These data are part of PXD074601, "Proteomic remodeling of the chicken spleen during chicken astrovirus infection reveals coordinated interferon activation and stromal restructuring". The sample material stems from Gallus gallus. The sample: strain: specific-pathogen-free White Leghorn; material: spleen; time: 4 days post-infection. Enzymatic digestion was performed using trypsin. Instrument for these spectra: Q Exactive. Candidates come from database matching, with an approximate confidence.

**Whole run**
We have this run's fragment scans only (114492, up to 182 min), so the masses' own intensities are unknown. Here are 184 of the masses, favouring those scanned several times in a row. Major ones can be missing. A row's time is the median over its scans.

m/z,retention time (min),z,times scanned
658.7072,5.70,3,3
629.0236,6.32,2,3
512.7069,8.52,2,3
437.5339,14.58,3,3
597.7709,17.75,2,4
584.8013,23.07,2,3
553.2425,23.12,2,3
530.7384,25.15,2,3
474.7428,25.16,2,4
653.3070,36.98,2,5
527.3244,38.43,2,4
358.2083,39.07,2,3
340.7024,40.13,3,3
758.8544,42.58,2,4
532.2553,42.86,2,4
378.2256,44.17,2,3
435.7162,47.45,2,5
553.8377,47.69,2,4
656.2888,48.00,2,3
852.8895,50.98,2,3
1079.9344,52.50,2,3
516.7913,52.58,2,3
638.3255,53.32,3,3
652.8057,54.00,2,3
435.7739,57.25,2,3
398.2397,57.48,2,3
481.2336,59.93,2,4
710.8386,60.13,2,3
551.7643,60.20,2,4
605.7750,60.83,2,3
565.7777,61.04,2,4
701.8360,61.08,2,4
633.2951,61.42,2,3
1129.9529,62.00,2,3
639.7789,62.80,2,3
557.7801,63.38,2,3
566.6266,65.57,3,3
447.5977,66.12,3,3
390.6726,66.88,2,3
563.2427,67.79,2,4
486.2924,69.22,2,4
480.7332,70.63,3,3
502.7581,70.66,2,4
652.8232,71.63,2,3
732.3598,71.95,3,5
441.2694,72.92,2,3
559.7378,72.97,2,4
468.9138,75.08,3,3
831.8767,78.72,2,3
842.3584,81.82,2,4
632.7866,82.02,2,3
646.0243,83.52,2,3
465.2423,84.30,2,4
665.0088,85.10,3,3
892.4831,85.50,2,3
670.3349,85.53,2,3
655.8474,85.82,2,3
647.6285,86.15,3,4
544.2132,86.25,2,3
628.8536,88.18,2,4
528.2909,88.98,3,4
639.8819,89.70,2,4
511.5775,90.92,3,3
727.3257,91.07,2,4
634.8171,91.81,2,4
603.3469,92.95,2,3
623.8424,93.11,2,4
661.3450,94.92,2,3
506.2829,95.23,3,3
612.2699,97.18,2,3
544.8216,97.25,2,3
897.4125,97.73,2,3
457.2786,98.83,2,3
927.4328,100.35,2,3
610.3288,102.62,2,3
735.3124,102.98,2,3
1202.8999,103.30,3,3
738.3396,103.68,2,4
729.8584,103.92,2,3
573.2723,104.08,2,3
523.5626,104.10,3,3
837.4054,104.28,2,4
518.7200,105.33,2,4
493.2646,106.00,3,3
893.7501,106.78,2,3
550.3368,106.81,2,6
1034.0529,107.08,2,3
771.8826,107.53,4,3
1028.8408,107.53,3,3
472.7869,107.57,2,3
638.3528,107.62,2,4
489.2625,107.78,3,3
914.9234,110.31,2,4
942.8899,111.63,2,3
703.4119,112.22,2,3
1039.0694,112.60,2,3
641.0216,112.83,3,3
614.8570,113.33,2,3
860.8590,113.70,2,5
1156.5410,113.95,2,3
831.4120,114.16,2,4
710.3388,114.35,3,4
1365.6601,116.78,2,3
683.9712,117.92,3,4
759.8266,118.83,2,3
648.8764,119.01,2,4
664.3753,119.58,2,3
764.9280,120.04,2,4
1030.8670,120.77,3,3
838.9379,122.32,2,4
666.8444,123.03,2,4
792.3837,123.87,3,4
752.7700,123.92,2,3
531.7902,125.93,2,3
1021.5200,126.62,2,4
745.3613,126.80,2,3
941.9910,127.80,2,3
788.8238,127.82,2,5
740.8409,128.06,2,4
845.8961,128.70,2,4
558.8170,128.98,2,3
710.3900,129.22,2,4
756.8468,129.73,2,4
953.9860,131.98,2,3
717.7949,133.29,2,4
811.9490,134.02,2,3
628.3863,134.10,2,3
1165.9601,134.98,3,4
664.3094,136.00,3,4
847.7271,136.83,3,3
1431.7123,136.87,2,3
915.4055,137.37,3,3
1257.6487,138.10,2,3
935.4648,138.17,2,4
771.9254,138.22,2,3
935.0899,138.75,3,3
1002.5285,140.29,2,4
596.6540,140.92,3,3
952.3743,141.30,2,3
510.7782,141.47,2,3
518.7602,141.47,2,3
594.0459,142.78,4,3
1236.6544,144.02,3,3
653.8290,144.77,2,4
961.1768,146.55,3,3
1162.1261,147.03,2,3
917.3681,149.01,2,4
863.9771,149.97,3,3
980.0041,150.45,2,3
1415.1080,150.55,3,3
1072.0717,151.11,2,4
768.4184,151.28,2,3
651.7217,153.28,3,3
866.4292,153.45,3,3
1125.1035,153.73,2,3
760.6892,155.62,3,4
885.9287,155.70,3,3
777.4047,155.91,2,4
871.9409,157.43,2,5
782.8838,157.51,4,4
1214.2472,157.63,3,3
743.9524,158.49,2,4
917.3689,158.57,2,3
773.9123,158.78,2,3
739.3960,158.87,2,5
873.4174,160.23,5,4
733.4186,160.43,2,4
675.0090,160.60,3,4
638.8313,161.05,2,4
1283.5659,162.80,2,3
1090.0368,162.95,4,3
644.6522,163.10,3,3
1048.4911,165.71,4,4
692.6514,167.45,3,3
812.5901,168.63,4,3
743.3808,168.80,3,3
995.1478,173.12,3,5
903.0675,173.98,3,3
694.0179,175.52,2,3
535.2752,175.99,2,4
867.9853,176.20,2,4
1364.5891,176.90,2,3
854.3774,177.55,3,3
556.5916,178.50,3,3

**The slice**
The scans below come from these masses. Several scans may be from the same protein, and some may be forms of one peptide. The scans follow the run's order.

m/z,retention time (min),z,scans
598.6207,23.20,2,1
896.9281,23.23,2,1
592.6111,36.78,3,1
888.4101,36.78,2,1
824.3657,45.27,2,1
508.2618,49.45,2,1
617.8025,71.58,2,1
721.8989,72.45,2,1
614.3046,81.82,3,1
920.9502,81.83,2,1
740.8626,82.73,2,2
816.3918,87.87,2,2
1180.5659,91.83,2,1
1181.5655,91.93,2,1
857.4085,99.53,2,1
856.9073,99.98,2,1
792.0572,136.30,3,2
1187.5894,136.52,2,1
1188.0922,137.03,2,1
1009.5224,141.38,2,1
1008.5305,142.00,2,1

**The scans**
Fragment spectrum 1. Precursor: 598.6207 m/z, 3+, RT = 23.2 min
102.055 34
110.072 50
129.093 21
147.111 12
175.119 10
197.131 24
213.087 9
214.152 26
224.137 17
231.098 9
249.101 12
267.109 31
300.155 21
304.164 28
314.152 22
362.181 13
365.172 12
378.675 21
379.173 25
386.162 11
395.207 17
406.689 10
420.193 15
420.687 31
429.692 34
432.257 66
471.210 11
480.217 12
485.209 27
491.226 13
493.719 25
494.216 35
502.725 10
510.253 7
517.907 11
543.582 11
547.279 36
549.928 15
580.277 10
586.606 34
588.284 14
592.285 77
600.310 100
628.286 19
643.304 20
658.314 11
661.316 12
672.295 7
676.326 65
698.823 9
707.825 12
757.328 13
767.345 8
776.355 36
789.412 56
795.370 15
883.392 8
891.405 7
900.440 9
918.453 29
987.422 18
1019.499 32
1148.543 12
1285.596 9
Potential peptides:
1. QLHEHETELEDERK picked at isotope +1 (99%)
Fragment ions: 102.055 (E immonium) | 110.072 (H immonium) | 147.111 (y1) | 213.087 (int(ET-H2O)) | 214.152 (a2) | 224.137 (b2-H2O) | 231.098 (int(ET)) | 267.109 (int(HE)) | 314.152 (b5-H2O^2) | 362.181 (b3-NH3) | 378.675 (b6-H2O^2) | 379.173 (b6-H2O^2 13C) | 395.207 (y6^2) | 429.692 (b7-NH3^2) | 432.257 (y3) | 491.226 (b4-NH3) | 493.719 (b8-H2O^2) | 494.216 (b8-NH3^2) | 502.725 (b8^2) | 510.253 (y8^2) | 517.907 (y12^3) | 547.279 (y4) | 592.285 (parent-H2O^3) | 628.286 (b5-NH3) | 643.304 (y10^2) | 658.314 (y5-H2O) | 672.295 (b11-H2O^2) | 676.326 (y5) | 698.823 (y11-H2O^2) | 707.825 (y11^2) | 757.328 (b6-NH3) | 767.345 (y12-H2O^2) | 776.355 (y12^2) | 789.412 (y6) | 900.440 (y7-H2O) | 918.453 (y7) | 987.422 (b8-NH3) | 1019.499 (y8) | 1148.543 (y9) | 1285.596 (y10)

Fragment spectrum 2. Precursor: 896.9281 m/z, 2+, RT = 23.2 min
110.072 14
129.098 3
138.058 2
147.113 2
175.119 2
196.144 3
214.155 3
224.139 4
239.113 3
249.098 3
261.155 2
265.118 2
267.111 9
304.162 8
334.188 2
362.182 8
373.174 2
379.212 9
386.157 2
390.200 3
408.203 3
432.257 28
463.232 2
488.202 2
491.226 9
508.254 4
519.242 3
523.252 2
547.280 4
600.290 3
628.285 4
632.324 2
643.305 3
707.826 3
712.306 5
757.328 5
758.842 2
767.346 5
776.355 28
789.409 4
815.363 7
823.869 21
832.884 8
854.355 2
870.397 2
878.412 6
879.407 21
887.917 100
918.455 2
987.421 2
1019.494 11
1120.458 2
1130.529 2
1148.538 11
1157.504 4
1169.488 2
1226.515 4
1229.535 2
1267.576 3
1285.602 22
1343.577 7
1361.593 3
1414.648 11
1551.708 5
Potential peptides:
1. QLHEHETELEDERK (99%)
Fragment ions: 110.072 (H immonium) | 147.113 (y1) | 214.155 (a2) | 224.139 (b2-H2O) | 239.113 (int(HE-CO)) | 249.098 (int(HE-H2O)) | 267.111 (int(HE)) | 362.182 (b3-NH3) | 379.212 (b3) | 432.257 (y3) | 491.226 (b4-NH3) | 508.254 (b4) | 547.280 (y4) | 628.285 (b5-NH3) | 643.305 (y10^2) | 707.826 (y11^2) | 757.328 (b6-NH3) | 767.346 (y12-H2O^2) | 776.355 (y12^2) | 789.409 (y6) | 815.363 (b13-NH3^2) | 823.869 (b13^2) | 832.884 (y13^2) | 887.917 (parent-H2O^2) | 918.455 (y7) | 987.421 (b8-NH3) | 1019.494 (y8) | 1130.529 (y9-H2O) | 1148.538 (y9) | 1229.535 (b10-NH3) | 1267.576 (y10-H2O) | 1285.602 (y10) | 1343.577 (b11-H2O) | 1361.593 (b11) | 1414.648 (y11) | 1551.708 (y12)

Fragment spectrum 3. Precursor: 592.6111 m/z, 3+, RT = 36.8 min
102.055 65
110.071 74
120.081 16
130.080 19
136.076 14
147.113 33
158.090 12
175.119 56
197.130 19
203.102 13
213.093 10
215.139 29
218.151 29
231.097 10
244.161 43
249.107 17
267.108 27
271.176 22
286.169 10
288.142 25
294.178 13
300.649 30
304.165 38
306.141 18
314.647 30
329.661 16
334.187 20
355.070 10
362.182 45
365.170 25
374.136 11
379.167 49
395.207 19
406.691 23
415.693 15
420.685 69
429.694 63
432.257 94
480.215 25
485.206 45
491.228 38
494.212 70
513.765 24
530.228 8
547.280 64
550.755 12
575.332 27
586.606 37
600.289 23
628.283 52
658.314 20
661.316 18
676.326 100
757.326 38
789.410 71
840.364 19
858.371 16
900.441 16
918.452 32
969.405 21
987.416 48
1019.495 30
Compared with scan 2, the neutral mass is about 17.03 Da lighter. Shared peaks include scan 2's y1, y3, y4, y6, y7 and y8. Shifted by that mass: that scan's b3 to 362.182, b4 to 491.228.
Potential peptides:
1. [-17.0265]-QLHEHETELEDERK (99%)
Fragment ions: 102.055 (E immonium) | 110.071 (H immonium) | 147.113 (y1) | 197.130 (a2) | 203.102 (int(ET-CO)) | 231.097 (int(ET)) | 267.108 (int(HE)) | 314.647 (b5^2) | 329.661 (y5-H2O^2) | 334.187 (a3) | 362.182 (b3) | 379.167 (b6^2) | 395.207 (y6^2) | 420.685 (b7-H2O^2) | 429.694 (b7^2) | 432.257 (y3) | 485.206 (b8-H2O^2) | 491.228 (b4) | 494.212 (b8^2) | 547.280 (y4) | 550.755 (b9^2) | 586.606 (parent-H2O^3) | 600.289 (a5) | 628.283 (b5) | 658.314 (y5-H2O) | 676.326 (y5) | 757.326 (b6) | 789.410 (y6) | 840.364 (b7-H2O) | 858.371 (b7) | 900.441 (y7-H2O) | 918.452 (y7) | 969.405 (b8-H2O) | 987.416 (b8) | 1019.495 (y8)

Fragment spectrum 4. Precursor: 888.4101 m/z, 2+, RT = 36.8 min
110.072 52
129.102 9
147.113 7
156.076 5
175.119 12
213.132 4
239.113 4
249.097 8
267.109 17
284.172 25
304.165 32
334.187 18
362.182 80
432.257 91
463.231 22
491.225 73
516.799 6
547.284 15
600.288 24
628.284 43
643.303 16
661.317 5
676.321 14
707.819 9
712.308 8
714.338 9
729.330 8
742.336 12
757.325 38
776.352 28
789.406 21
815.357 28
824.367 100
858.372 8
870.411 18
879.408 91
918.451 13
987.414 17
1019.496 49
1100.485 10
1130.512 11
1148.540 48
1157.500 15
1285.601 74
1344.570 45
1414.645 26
The same neutral mass as scan 3, in a different charge state and at about the same time. The peaks in common include that scan's b8, y1, y3, y4, y5, y6, y7 and y8.
Potential peptides:
1. [-17.0265]-QLHEHETELEDERK (99%)
Fragment ions: 110.072 (H immonium) | 129.102 (y1-H2O) | 147.113 (y1) | 239.113 (int(HE-CO)) | 249.097 (int(HE-H2O)) | 267.109 (int(HE)) | 334.187 (a3) | 362.182 (b3) | 432.257 (y3) | 463.231 (a4) | 491.225 (b4) | 547.284 (y4) | 600.288 (a5) | 628.284 (b5) | 643.303 (y10^2) | 676.321 (y5) | 707.819 (y11^2) | 729.330 (a6) | 757.325 (b6) | 776.352 (y12^2) | 789.406 (y6) | 815.357 (b13^2) | 858.372 (b7) | 879.408 (parent-H2O^2) | 918.451 (y7) | 987.414 (b8) | 1019.496 (y8) | 1100.485 (b9) | 1148.540 (y9) | 1285.601 (y10) | 1344.570 (b11) | 1414.645 (y11)

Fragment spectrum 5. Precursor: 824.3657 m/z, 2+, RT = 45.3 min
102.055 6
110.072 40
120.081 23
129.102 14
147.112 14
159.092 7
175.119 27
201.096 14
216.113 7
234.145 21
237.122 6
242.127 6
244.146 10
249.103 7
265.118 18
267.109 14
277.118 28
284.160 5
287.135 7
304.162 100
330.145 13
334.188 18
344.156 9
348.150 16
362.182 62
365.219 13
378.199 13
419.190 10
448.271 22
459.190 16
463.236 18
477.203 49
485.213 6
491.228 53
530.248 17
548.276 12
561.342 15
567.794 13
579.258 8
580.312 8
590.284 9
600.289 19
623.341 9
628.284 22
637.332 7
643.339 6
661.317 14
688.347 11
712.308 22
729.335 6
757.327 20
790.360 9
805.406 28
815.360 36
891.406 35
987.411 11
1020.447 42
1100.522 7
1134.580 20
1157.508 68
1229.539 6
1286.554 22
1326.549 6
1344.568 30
Compared with scan 4, this peptide measures about 128.09 Da lighter. Recurring here: that scan's b3, b4, b5, b6, b8 and b11. Shifted by that mass: that scan's y3 to 304.162 (y2 here), y4 to 419.190 (y3 here), y6 to 661.317 (y5 here), y7 to 790.360 (y6 here), y8 to 891.406 (y7 here).
Potential peptides:
1. [-17.0265]-QLHEHETELEDER (99%)
Fragment ions: 102.055 (E immonium) | 110.072 (H immonium) | 175.119 (y1) | 267.109 (int(HE)) | 287.135 (y2-NH3) | 304.162 (y2) | 334.188 (a3) | 362.182 (b3) | 419.190 (y3) | 491.228 (b4) | 579.258 (y9^2) | 600.289 (a5) | 628.284 (b5) | 661.317 (y5) | 712.308 (y11^2) | 729.335 (a6) | 757.327 (b6) | 790.360 (y6) | 815.360 (parent-H2O^2) | 891.406 (y7) | 987.411 (b8) | 1020.447 (y8) | 1157.508 (y9) | 1229.539 (b10) | 1286.554 (y10) | 1326.549 (b11-H2O) | 1344.568 (b11)

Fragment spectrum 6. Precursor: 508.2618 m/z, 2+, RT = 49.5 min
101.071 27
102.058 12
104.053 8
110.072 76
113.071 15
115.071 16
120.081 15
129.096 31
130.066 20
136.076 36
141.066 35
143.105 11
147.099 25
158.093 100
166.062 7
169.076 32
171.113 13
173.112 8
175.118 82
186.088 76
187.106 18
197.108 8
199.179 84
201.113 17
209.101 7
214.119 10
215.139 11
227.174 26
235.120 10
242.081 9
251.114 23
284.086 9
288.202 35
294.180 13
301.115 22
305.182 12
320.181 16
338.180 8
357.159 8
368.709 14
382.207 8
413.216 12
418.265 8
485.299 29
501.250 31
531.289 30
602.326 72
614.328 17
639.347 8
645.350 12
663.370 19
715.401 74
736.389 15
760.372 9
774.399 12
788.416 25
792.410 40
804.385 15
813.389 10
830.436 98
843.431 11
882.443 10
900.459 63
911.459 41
Potential peptides:
1. NADLANEIR (99%)
Fragment ions: 158.093 (a2) | 175.118 (y1) | 186.088 (b2) | 284.086 (b3-NH3) | 288.202 (y2) | 301.115 (b3) | 531.289 (y4) | 602.326 (y5) | 830.436 (y7)

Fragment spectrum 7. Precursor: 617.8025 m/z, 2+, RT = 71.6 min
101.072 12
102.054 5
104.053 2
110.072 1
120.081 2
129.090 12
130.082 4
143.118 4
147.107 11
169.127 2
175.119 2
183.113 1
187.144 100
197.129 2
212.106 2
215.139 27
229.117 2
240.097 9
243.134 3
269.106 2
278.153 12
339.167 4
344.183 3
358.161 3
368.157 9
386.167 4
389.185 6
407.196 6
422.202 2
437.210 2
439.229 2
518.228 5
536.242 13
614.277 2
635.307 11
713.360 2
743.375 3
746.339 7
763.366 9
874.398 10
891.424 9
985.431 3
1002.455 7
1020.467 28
Potential peptides:
1. TLEQQVEEMK (99%)
Fragment ions: 101.072 (Q immonium) | 102.054 (E immonium) | 104.053 (M immonium) | 187.144 (a2) | 197.129 (b2-H2O) | 215.139 (b2) | 229.117 (int(VE)) | 243.134 (int(LE)) | 278.153 (y2) | 344.183 (b3) | 358.161 (int(VEE)) | 368.157 (int(EQQ-H2O)) | 386.167 (int(EQQ)) | 389.185 (y3-H2O) | 407.196 (y3) | 437.210 (y7-H2O^2) | 518.228 (y4-H2O) | 536.242 (y4) | 635.307 (y5) | 746.339 (y6-NH3) | 763.366 (y6) | 874.398 (y7-NH3) | 891.424 (y7) | 1002.455 (y8-H2O) | 1020.467 (y8)

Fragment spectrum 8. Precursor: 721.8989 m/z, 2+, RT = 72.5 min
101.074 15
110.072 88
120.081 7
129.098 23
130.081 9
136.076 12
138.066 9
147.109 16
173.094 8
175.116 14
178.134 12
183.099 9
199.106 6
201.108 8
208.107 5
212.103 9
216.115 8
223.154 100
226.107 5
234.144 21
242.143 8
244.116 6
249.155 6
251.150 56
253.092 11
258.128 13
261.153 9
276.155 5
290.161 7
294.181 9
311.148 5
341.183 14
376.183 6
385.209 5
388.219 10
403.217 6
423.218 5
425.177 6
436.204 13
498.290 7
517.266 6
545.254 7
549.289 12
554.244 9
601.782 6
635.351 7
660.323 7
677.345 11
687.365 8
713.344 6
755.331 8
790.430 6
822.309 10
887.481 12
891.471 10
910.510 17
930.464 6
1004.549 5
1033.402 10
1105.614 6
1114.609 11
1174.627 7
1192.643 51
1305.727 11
Potential peptides:
1. HISTLTIQLSDSK (99%)
Fragment ions: 110.072 (H immonium) | 223.154 (a2) | 234.144 (y2) | 251.150 (b2) | 403.217 (int(STLT)) | 436.204 (y4) | 549.289 (y5) | 635.351 (b6-H2O) | 660.323 (y6-NH3) | 677.345 (y6) | 790.430 (y7) | 891.471 (y8) | 1105.614 (y10) | 1174.627 (y11-H2O) | 1192.643 (y11) | 1305.727 (y12)

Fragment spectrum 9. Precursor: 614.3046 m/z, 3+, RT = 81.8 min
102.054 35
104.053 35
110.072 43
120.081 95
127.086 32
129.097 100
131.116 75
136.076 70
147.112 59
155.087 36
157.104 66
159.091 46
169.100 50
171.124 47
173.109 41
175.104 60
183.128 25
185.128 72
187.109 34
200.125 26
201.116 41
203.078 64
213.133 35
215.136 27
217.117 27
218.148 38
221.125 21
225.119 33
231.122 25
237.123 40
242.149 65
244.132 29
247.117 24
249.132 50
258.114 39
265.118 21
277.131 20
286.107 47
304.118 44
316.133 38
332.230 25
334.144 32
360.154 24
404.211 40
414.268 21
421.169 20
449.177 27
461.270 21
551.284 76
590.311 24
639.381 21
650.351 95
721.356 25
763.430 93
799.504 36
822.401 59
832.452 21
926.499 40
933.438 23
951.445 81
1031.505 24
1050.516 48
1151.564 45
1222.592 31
Potential peptides:
1. LQEFTATVETMEEGKK (99%)
Fragment ions: 102.054 (E immonium) | 104.053 (M immonium) | 120.081 (F immonium) | 147.112 (y1) | 225.119 (b2-NH3) | 242.149 (b2) | 332.230 (y3) | 461.270 (y4) | 590.311 (y5) | 721.356 (y6) | 822.401 (y7) | 933.438 (y8-H2O) | 951.445 (y8) | 1050.516 (y9) | 1151.564 (y10) | 1222.592 (y11)

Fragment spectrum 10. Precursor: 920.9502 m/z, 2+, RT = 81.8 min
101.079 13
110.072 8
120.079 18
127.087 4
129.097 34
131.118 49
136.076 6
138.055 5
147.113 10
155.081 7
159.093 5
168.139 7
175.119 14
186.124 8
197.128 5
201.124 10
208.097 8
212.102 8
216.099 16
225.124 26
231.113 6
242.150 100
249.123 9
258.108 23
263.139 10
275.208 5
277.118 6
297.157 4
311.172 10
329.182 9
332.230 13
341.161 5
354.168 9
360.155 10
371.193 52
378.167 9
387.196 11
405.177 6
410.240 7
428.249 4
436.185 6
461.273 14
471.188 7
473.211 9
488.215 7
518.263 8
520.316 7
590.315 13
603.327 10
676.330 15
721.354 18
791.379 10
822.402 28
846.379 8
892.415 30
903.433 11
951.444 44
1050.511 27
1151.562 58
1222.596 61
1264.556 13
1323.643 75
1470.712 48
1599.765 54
The same neutral mass as scan 9, in a different charge state and at about the same time. The peaks in common include that scan's y4, y5, y6, y7, y8, y9, y10 and y11.
Potential peptides:
1. LQEFTATVETMEEGKK (99%)
Fragment ions: 120.079 (F immonium) | 147.113 (y1) | 186.124 (int(GK)) | 201.124 (int(TV)) | 225.124 (b2-NH3) | 231.113 (int(FT-H2O)) | 242.150 (b2) | 249.123 (int(FT)) | 258.108 (int(QE)) | 275.208 (y2) | 277.118 (int(EF)) | 332.230 (y3) | 354.168 (b3-NH3) | 360.155 (int(EFT-H2O)) | 371.193 (b3) | 378.167 (int(EFT)) | 405.177 (int(QEF)) | 461.273 (y4) | 518.263 (b4) | 590.315 (y5) | 721.354 (y6) | 822.402 (y7) | 951.444 (y8) | 1050.511 (y9) | 1151.562 (y10) | 1222.596 (y11) | 1323.643 (y12) | 1470.712 (y13) | 1599.765 (y14)

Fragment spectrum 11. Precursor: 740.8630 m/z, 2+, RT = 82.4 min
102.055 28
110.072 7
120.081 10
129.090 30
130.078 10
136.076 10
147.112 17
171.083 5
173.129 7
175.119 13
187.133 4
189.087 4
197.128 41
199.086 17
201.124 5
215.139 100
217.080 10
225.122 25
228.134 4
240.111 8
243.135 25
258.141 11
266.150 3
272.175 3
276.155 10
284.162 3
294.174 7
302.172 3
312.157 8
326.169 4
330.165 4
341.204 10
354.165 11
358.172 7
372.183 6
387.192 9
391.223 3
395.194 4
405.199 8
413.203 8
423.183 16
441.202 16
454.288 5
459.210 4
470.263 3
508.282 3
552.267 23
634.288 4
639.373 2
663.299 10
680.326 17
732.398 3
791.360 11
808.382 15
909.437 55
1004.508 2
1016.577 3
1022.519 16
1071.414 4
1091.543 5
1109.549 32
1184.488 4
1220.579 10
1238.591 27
Potential peptides:
1. EIESLTQQFEEK (99%)
Fragment ions: 102.055 (a1) | 120.081 (F immonium) | 147.112 (y1) | 173.129 (int(SL-CO)) | 189.087 (int(ES-CO)) | 201.124 (int(SL)) | 215.139 (a2) | 217.080 (int(ES)) | 225.122 (b2-H2O) | 243.135 (b2) | 276.155 (y2) | 284.162 (int(SLT-H2O)) | 302.172 (int(SLT)) | 312.157 (int(IES-H2O)) | 330.165 (int(IES)) | 354.165 (b3-H2O) | 358.172 (int(TQQ)) | 387.192 (y3-H2O) | 405.199 (y3) | 441.202 (b4-H2O) | 459.210 (b4) | 552.267 (y4) | 663.299 (y5-NH3) | 680.326 (y5) | 791.360 (y6-NH3) | 808.382 (y6) | 909.437 (y7) | 1004.508 (y8-H2O) | 1022.519 (y8) | 1091.543 (y9-H2O) | 1109.549 (y9) | 1220.579 (y10-H2O) | 1238.591 (y10)

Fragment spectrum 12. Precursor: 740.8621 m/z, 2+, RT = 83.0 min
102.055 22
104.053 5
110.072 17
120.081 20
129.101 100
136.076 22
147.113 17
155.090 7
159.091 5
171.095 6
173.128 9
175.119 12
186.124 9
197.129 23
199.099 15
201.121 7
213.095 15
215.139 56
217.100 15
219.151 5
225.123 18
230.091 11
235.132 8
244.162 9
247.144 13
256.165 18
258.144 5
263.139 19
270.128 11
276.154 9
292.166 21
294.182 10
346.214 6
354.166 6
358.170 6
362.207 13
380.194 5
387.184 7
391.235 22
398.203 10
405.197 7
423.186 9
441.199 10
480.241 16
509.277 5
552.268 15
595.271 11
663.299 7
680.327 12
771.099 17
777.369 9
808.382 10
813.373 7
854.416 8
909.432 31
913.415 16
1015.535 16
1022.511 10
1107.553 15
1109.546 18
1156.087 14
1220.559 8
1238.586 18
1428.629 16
The same precursor as scan 11. Recurring here: that scan's y3, y4, y5, y6, y7, y8, y9 and y10.
Potential peptides:
1. EIESLTQQFEEK (99%)
Fragment ions: 102.055 (a1) | 120.081 (F immonium) | 129.101 (y1-H2O) | 147.113 (y1) | 215.139 (a2) | 225.123 (b2-H2O) | 258.144 (y2-H2O) | 276.154 (y2) | 354.166 (b3-H2O) | 358.170 (int(TQQ)) | 387.184 (y3-H2O) | 405.197 (y3) | 441.199 (b4-H2O) | 552.268 (y4) | 663.299 (y5-NH3) | 680.327 (y5) | 808.382 (y6) | 909.432 (y7) | 1022.511 (y8) | 1109.546 (y9) | 1220.559 (y10-H2O) | 1238.586 (y10)

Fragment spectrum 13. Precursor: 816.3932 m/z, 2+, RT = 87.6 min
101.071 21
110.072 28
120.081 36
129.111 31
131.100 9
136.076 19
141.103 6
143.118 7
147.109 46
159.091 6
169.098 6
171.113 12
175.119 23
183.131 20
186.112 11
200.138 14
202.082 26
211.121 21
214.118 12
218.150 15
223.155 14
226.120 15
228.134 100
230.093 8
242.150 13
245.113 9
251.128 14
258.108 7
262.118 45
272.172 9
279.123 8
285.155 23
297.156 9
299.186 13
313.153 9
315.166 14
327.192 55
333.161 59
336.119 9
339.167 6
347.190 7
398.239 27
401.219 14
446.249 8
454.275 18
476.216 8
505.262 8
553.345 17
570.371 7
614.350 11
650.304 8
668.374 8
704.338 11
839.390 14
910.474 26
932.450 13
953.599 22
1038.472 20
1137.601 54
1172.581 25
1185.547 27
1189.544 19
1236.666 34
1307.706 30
Potential peptides:
1. NSLQEQLDEEVEAK (90%)
Fragment ions: 101.071 (Q immonium) | 200.138 (y2-H2O) | 202.082 (b2) | 218.150 (y2) | 297.156 (b3-H2O) | 315.166 (b3) | 347.190 (y3) | 446.249 (y4) | 650.304 (y11-H2O^2) | 704.338 (y6) | 932.450 (y8) | 1189.544 (y10)

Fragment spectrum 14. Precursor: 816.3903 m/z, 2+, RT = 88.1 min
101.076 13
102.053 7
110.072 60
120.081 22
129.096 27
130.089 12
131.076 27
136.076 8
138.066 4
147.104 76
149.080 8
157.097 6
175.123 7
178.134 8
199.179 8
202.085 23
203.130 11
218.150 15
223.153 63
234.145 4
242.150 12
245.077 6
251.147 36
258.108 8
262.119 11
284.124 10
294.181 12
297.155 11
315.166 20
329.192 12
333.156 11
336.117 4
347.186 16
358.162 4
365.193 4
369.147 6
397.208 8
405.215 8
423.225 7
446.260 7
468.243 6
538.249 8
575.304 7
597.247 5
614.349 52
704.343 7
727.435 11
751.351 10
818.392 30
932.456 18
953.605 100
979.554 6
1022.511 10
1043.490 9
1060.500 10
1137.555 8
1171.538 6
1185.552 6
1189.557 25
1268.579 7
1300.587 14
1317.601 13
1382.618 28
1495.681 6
Same precursor as scan 13 and at about the same time. The peaks in common include that scan's b2, b3, y2, y4, y6, y8 and y10.
Potential peptides:
1. NSLQEQLDEEVEAK (99%)
Fragment ions: 202.085 (b2) | 218.150 (y2) | 297.155 (b3-H2O) | 315.166 (b3) | 358.162 (int(LDE)) | 446.260 (y4) | 575.304 (y5) | 704.343 (y6) | 932.456 (y8) | 1043.490 (y9-NH3) | 1171.538 (y10-H2O) | 1189.557 (y10) | 1300.587 (y11-NH3) | 1317.601 (y11)

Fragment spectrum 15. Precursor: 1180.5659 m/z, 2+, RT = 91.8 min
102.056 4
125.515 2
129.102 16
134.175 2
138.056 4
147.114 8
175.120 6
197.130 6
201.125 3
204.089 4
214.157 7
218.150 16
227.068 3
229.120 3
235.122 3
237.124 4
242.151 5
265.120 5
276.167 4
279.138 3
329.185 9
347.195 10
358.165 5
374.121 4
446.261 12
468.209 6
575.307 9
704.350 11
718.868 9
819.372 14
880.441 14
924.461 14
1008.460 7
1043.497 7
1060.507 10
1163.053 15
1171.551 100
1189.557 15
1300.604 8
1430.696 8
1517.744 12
Relative to scan 13, this peptide measures about 728.35 Da heavier. Recurring here: scan 13's y2, y3, y6 and y10. Moved by the same mass: that scan's b3 to 1043.497 (b9 here).
Potential peptides:
1. QLEDDKNSLQEQLDEEVEAK (90%)
Fragment ions: 102.056 (E immonium) | 129.102 (y1-H2O) | 147.114 (y1) | 201.125 (y2-NH3) | 214.157 (a2) | 218.150 (y2) | 229.120 (int(LD)) | 242.151 (b2) | 329.185 (y3-H2O) | 347.195 (y3) | 358.165 (int(LED)) | 374.121 (int(DEE)) | 446.261 (y4) | 468.209 (b4-H2O) | 575.307 (y5) | 704.350 (y6) | 819.372 (y7) | 880.441 (y15^2) | 1043.497 (b9) | 1060.507 (y9) | 1171.551 (b10) | 1189.557 (y10) | 1300.604 (b11) | 1430.696 (y12) | 1517.744 (y13)

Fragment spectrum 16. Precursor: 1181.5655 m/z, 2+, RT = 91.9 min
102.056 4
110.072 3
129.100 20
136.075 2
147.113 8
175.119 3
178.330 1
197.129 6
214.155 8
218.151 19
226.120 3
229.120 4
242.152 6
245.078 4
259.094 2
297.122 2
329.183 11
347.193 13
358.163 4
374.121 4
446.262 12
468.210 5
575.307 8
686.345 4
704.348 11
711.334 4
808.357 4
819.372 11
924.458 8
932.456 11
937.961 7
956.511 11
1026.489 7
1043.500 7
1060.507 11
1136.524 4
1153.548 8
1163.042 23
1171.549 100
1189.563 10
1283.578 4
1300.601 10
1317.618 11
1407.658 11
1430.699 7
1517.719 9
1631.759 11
Potential peptides:
1. QLEDDKNSLQEQLDEEVEAK picked at isotope +2 (99%)
Fragment ions: 102.056 (E immonium) | 147.113 (y1) | 214.155 (a2) | 218.151 (y2) | 229.120 (int(LD)) | 242.152 (b2) | 245.078 (int(ED)) | 259.094 (int(EE)) | 329.183 (y3-H2O) | 347.193 (y3) | 358.163 (int(LED)) | 374.121 (int(DEE)) | 446.262 (y4) | 468.210 (b4-H2O) | 575.307 (y5) | 686.345 (y6-H2O) | 704.348 (y6) | 711.334 (b6-H2O) | 819.372 (y7) | 932.456 (y8) | 937.961 (y16^2) | 1026.489 (b9-NH3) | 1043.500 (b9) | 1060.507 (y9) | 1153.548 (b10-H2O) | 1171.549 (b10) | 1189.563 (y10) | 1283.578 (b11-NH3) | 1300.601 (b11) | 1317.618 (y11) | 1430.699 (y12) | 1517.719 (y13) | 1631.759 (y14)

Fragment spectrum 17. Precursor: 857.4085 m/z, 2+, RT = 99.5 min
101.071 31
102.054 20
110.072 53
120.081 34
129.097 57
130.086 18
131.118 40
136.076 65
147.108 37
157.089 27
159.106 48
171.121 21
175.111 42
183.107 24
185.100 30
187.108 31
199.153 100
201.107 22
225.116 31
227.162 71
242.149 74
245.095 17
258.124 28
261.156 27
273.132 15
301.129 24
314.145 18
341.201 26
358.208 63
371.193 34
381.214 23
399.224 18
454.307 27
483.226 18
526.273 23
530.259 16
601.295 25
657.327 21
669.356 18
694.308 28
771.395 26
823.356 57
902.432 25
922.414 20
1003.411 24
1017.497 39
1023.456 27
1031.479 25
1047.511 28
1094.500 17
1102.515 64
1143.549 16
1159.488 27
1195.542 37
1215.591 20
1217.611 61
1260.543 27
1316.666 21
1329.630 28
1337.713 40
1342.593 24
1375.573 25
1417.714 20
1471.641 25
Potential peptides:
1. LQEFTATVETMEEGK picked at isotope +1 (99%)
Fragment ions: 101.071 (Q immonium) | 102.054 (E immonium) | 120.081 (F immonium) | 130.086 (y1-NH3) | 187.108 (y2-NH3) | 242.149 (b2) | 371.193 (b3) | 601.295 (b5-H2O) | 694.308 (y6) | 823.356 (y7) | 922.414 (y8) | 1023.456 (y9) | 1094.500 (y10) | 1195.542 (y11) | 1342.593 (y12) | 1471.641 (y13)

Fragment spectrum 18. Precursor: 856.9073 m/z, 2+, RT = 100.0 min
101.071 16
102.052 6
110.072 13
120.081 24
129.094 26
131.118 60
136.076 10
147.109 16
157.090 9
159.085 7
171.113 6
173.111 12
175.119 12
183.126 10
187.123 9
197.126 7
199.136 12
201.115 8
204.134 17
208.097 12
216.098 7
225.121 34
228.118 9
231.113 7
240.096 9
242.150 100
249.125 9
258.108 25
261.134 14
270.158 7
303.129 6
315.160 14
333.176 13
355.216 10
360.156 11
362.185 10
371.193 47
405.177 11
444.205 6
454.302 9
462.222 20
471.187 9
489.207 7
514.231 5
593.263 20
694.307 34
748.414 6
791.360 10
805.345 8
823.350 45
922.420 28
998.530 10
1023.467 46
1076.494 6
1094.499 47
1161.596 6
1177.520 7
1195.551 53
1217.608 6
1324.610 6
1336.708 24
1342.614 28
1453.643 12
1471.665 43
Compared with scan 10, the neutral mass is about 128.09 Da lighter. Recurring here: scan 10's b2 and b3. Moved by the same mass: scan 10's y5 to 462.222 (y4 here), y6 to 593.263 (y5 here), y7 to 694.307 (y6 here), y8 to 823.350 (y7 here), y9 to 922.420 (y8 here).
Potential peptides:
1. LQEFTATVETMEEGK (99%)
Fragment ions: 101.071 (Q immonium) | 120.081 (F immonium) | 204.134 (y2) | 225.121 (b2-NH3) | 231.113 (int(FT-H2O)) | 240.096 (int(QE-H2O)) | 242.150 (b2) | 249.125 (int(FT)) | 258.108 (int(QE)) | 333.176 (y3) | 371.193 (b3) | 405.177 (int(QEF)) | 444.205 (y4-H2O) | 462.222 (y4) | 593.263 (y5) | 694.307 (y6) | 791.360 (y14-H2O^2) | 805.345 (y7-H2O) | 823.350 (y7) | 922.420 (y8) | 1023.467 (y9) | 1076.494 (y10-H2O) | 1094.499 (y10) | 1195.551 (y11) | 1324.610 (y12-H2O) | 1342.614 (y12) | 1453.643 (y13-H2O) | 1471.665 (y13)

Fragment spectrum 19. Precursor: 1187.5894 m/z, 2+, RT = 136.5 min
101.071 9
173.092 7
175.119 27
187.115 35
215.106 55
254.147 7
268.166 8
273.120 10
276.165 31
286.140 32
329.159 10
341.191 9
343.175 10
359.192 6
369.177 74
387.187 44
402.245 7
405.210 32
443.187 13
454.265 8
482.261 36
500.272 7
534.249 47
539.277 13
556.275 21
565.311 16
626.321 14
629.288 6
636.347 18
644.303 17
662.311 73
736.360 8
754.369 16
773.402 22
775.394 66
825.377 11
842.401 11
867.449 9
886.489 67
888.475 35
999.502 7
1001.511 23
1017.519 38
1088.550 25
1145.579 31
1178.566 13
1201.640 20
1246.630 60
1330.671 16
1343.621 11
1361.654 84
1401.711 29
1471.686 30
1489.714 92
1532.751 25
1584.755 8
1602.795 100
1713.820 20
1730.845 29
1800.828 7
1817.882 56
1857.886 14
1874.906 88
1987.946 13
Potential peptides:
1. DVATLGSQLQDTQELLQEETR (99%)
Fragment ions: 101.071 (Q immonium) | 173.092 (int(AT)) | 175.119 (y1) | 273.120 (int(GSQ)) | 276.165 (y2) | 286.140 (b3) | 359.192 (a4) | 369.177 (b4-H2O) | 387.187 (b4) | 405.210 (y3) | 482.261 (b5-H2O) | 500.272 (b5) | 534.249 (y4) | 539.277 (b6-H2O) | 644.303 (y5-H2O) | 662.311 (y5) | 736.360 (y12-H2O^2) | 754.369 (b8-H2O) | 775.394 (y6) | 867.449 (b9-H2O) | 888.475 (y7) | 999.502 (y8-H2O) | 1017.519 (y8) | 1145.579 (y9) | 1246.630 (y10) | 1361.654 (y11) | 1489.714 (y12) | 1602.795 (y13) | 1713.820 (y14-NH3) | 1730.845 (y14) | 1817.882 (y15) | 1857.886 (y16-NH3) | 1874.906 (y16)

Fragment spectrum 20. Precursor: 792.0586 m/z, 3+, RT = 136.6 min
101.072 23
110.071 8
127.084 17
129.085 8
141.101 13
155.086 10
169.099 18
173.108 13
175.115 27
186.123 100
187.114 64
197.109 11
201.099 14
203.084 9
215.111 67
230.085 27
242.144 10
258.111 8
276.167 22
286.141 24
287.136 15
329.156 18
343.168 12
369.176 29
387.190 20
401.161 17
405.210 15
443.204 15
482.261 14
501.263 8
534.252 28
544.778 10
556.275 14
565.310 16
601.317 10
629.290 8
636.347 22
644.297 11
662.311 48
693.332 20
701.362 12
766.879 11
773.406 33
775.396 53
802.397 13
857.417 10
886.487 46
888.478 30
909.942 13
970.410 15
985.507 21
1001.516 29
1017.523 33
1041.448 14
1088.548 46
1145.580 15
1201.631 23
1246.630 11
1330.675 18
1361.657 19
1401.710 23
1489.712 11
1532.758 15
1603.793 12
The same neutral mass as scan 19, in a different charge state and at about the same time. Shared peaks include that scan's y5, y6, y7, y8, y9, y10, y11 and y12.
Potential peptides:
1. DVATLGSQLQDTQELLQEETR (90%)
Fragment ions: 101.072 (Q immonium) | 276.167 (y2) | 286.141 (b3) | 369.176 (b4-H2O) | 387.190 (b4) | 405.210 (y3) | 482.261 (b5-H2O) | 534.252 (y4) | 644.297 (y5-H2O) | 662.311 (y5) | 775.396 (y6) | 857.417 (y14-NH3^2) | 888.478 (y7) | 1017.523 (y8) | 1145.580 (y9) | 1246.630 (y10) | 1361.657 (y11) | 1489.712 (y12)
Another precursor seems to contribute: NVDNLSQAMAELSNLHAYNLR (3+, m/z 791.73): 556.275 (b5) | 565.310 (y4) | 636.347 (y5) | 773.406 (y6) | 886.487 (y7)

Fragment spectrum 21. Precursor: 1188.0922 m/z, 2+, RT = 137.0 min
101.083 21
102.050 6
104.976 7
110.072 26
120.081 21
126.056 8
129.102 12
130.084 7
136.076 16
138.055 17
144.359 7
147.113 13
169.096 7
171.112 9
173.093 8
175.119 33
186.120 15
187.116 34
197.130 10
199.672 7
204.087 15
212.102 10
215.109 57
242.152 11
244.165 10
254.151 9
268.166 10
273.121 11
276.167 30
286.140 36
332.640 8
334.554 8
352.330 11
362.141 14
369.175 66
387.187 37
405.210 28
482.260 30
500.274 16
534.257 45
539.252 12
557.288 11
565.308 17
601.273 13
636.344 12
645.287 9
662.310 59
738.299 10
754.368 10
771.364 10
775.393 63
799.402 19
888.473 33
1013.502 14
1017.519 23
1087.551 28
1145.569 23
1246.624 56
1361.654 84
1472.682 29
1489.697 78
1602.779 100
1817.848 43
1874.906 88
Potential peptides:
1. DVATLGSQLQDTQELLQEETR picked at isotope +1 (99%)
Fragment ions: 171.112 (int(VA)) | 173.093 (int(AT)) | 175.119 (y1) | 242.152 (int(QL)) | 273.121 (int(GSQ)) | 276.167 (y2) | 286.140 (b3) | 369.175 (b4-H2O) | 387.187 (b4) | 405.210 (y3) | 482.260 (b5-H2O) | 500.274 (b5) | 534.257 (y4) | 557.288 (b6) | 645.287 (y5-NH3) | 662.310 (y5) | 754.368 (b8-H2O) | 775.393 (y6) | 888.473 (y7) | 1017.519 (y8) | 1145.569 (y9) | 1246.624 (y10) | 1361.654 (y11) | 1472.682 (y12-NH3) | 1489.697 (y12) | 1602.779 (y13) | 1874.906 (y16)

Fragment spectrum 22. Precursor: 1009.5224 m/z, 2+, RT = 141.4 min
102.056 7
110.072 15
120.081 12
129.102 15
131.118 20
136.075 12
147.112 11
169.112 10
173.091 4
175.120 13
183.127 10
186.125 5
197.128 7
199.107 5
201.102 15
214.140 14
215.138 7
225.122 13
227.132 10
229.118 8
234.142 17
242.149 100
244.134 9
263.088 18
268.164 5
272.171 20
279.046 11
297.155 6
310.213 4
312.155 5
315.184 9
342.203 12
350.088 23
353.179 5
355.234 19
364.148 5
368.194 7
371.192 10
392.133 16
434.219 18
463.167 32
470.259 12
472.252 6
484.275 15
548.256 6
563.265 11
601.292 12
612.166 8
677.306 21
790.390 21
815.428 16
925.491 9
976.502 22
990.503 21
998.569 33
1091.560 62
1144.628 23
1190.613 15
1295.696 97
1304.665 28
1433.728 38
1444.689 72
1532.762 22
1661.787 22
Potential peptides:
1. LQIEVENVTSLLNEAESK picked at isotope +2 (90%)
Fragment ions: 102.056 (E immonium) | 129.102 (y1-H2O) | 147.112 (y1) | 225.122 (b2-NH3) | 234.142 (y2) | 242.149 (b2) | 342.203 (int(IEV)) | 353.179 (int(QIE-H2O)) | 355.234 (b3) | 371.192 (int(QIE)) | 434.219 (y4) | 470.259 (int(QIEV)) | 484.275 (b4) | 563.265 (y5) | 677.306 (y6) | 790.390 (y7) | 925.491 (b8) | 990.503 (y9) | 1091.560 (y10) | 1190.613 (y11) | 1304.665 (y12) | 1433.728 (y13) | 1532.762 (y14)

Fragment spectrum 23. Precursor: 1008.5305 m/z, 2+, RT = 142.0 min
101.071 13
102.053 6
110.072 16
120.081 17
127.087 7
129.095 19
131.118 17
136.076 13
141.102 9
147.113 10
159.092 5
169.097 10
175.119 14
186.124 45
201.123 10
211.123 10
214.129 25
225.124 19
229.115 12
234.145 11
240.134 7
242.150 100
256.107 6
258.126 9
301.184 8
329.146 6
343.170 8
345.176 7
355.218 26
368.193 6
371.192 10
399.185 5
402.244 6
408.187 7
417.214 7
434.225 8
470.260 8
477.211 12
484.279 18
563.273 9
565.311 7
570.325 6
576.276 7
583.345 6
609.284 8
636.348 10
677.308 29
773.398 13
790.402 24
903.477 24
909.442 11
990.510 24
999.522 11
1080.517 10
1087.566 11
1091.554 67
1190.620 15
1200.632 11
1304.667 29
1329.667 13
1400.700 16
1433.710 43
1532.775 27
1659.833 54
Potential peptides:
1. LQIEVENVTSLLNEAESK (98%)
Fragment ions: 101.071 (Q immonium) | 147.113 (y1) | 201.123 (int(VT)) | 225.124 (b2-NH3) | 234.145 (y2) | 242.150 (b2) | 345.176 (y3-H2O) | 371.192 (int(QIE)) | 434.225 (y4) | 470.260 (int(QIEV)) | 484.279 (b4) | 583.345 (b5) | 677.308 (y6) | 903.477 (y8) | 990.510 (y9) | 999.522 (parent-H2O^2) | 1091.554 (y10) | 1190.620 (y11) | 1304.667 (y12) | 1433.710 (y13) | 1532.775 (y14)

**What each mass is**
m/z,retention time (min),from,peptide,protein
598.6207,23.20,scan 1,QLHEHETELEDERK picked at isotope +1,MYH11
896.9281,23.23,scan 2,QLHEHETELEDERK,MYH11
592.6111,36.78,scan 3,[-17.0265]-QLHEHETELEDERK,MYH11
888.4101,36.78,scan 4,[-17.0265]-QLHEHETELEDERK,MYH11
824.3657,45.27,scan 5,[-17.0265]-QLHEHETELEDER,MYH11
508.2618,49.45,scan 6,NADLANEIR,MYH11
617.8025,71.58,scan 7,TLEQQVEEMK,MYH11
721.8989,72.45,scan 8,HISTLTIQLSDSK,MYH11
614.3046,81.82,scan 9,LQEFTATVETMEEGKK,MYH11
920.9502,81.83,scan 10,LQEFTATVETMEEGKK,MYH11
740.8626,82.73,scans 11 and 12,EIESLTQQFEEK,MYH11
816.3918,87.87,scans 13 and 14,NSLQEQLDEEVEAK,MYH11
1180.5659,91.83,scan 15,QLEDDKNSLQEQLDEEVEAK,MYH11
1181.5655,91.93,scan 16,QLEDDKNSLQEQLDEEVEAK picked at isotope +2,MYH11
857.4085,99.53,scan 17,LQEFTATVETMEEGK picked at isotope +1,MYH11
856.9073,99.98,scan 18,LQEFTATVETMEEGK,MYH11
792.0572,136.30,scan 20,DVATLGSQLQDTQELLQEETR,MYH11
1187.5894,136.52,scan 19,DVATLGSQLQDTQELLQEETR,MYH11
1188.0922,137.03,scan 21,DVATLGSQLQDTQELLQEETR picked at isotope +1,MYH11
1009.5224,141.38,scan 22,LQIEVENVTSLLNEAESK picked at isotope +2,MYH11
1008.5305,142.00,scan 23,LQIEVENVTSLLNEAESK,MYH11

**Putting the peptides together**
- Scans 1, 2, 3, 4, 5, 6, 7, 8, 9, 10, 11, 12, 13, 14, 15, 16, 17, 18, 19, 20, 21, 22 and 23: 12 peptides of Myosin-11 (MYH11, P10587). These scans cover residues 1239-1247, 1291-1308, 1315-1335, 1346-1365, 1371-1383, 1386-1401, 1406-1417, 1542-1551 and 1603-1616 of its 1979 residues.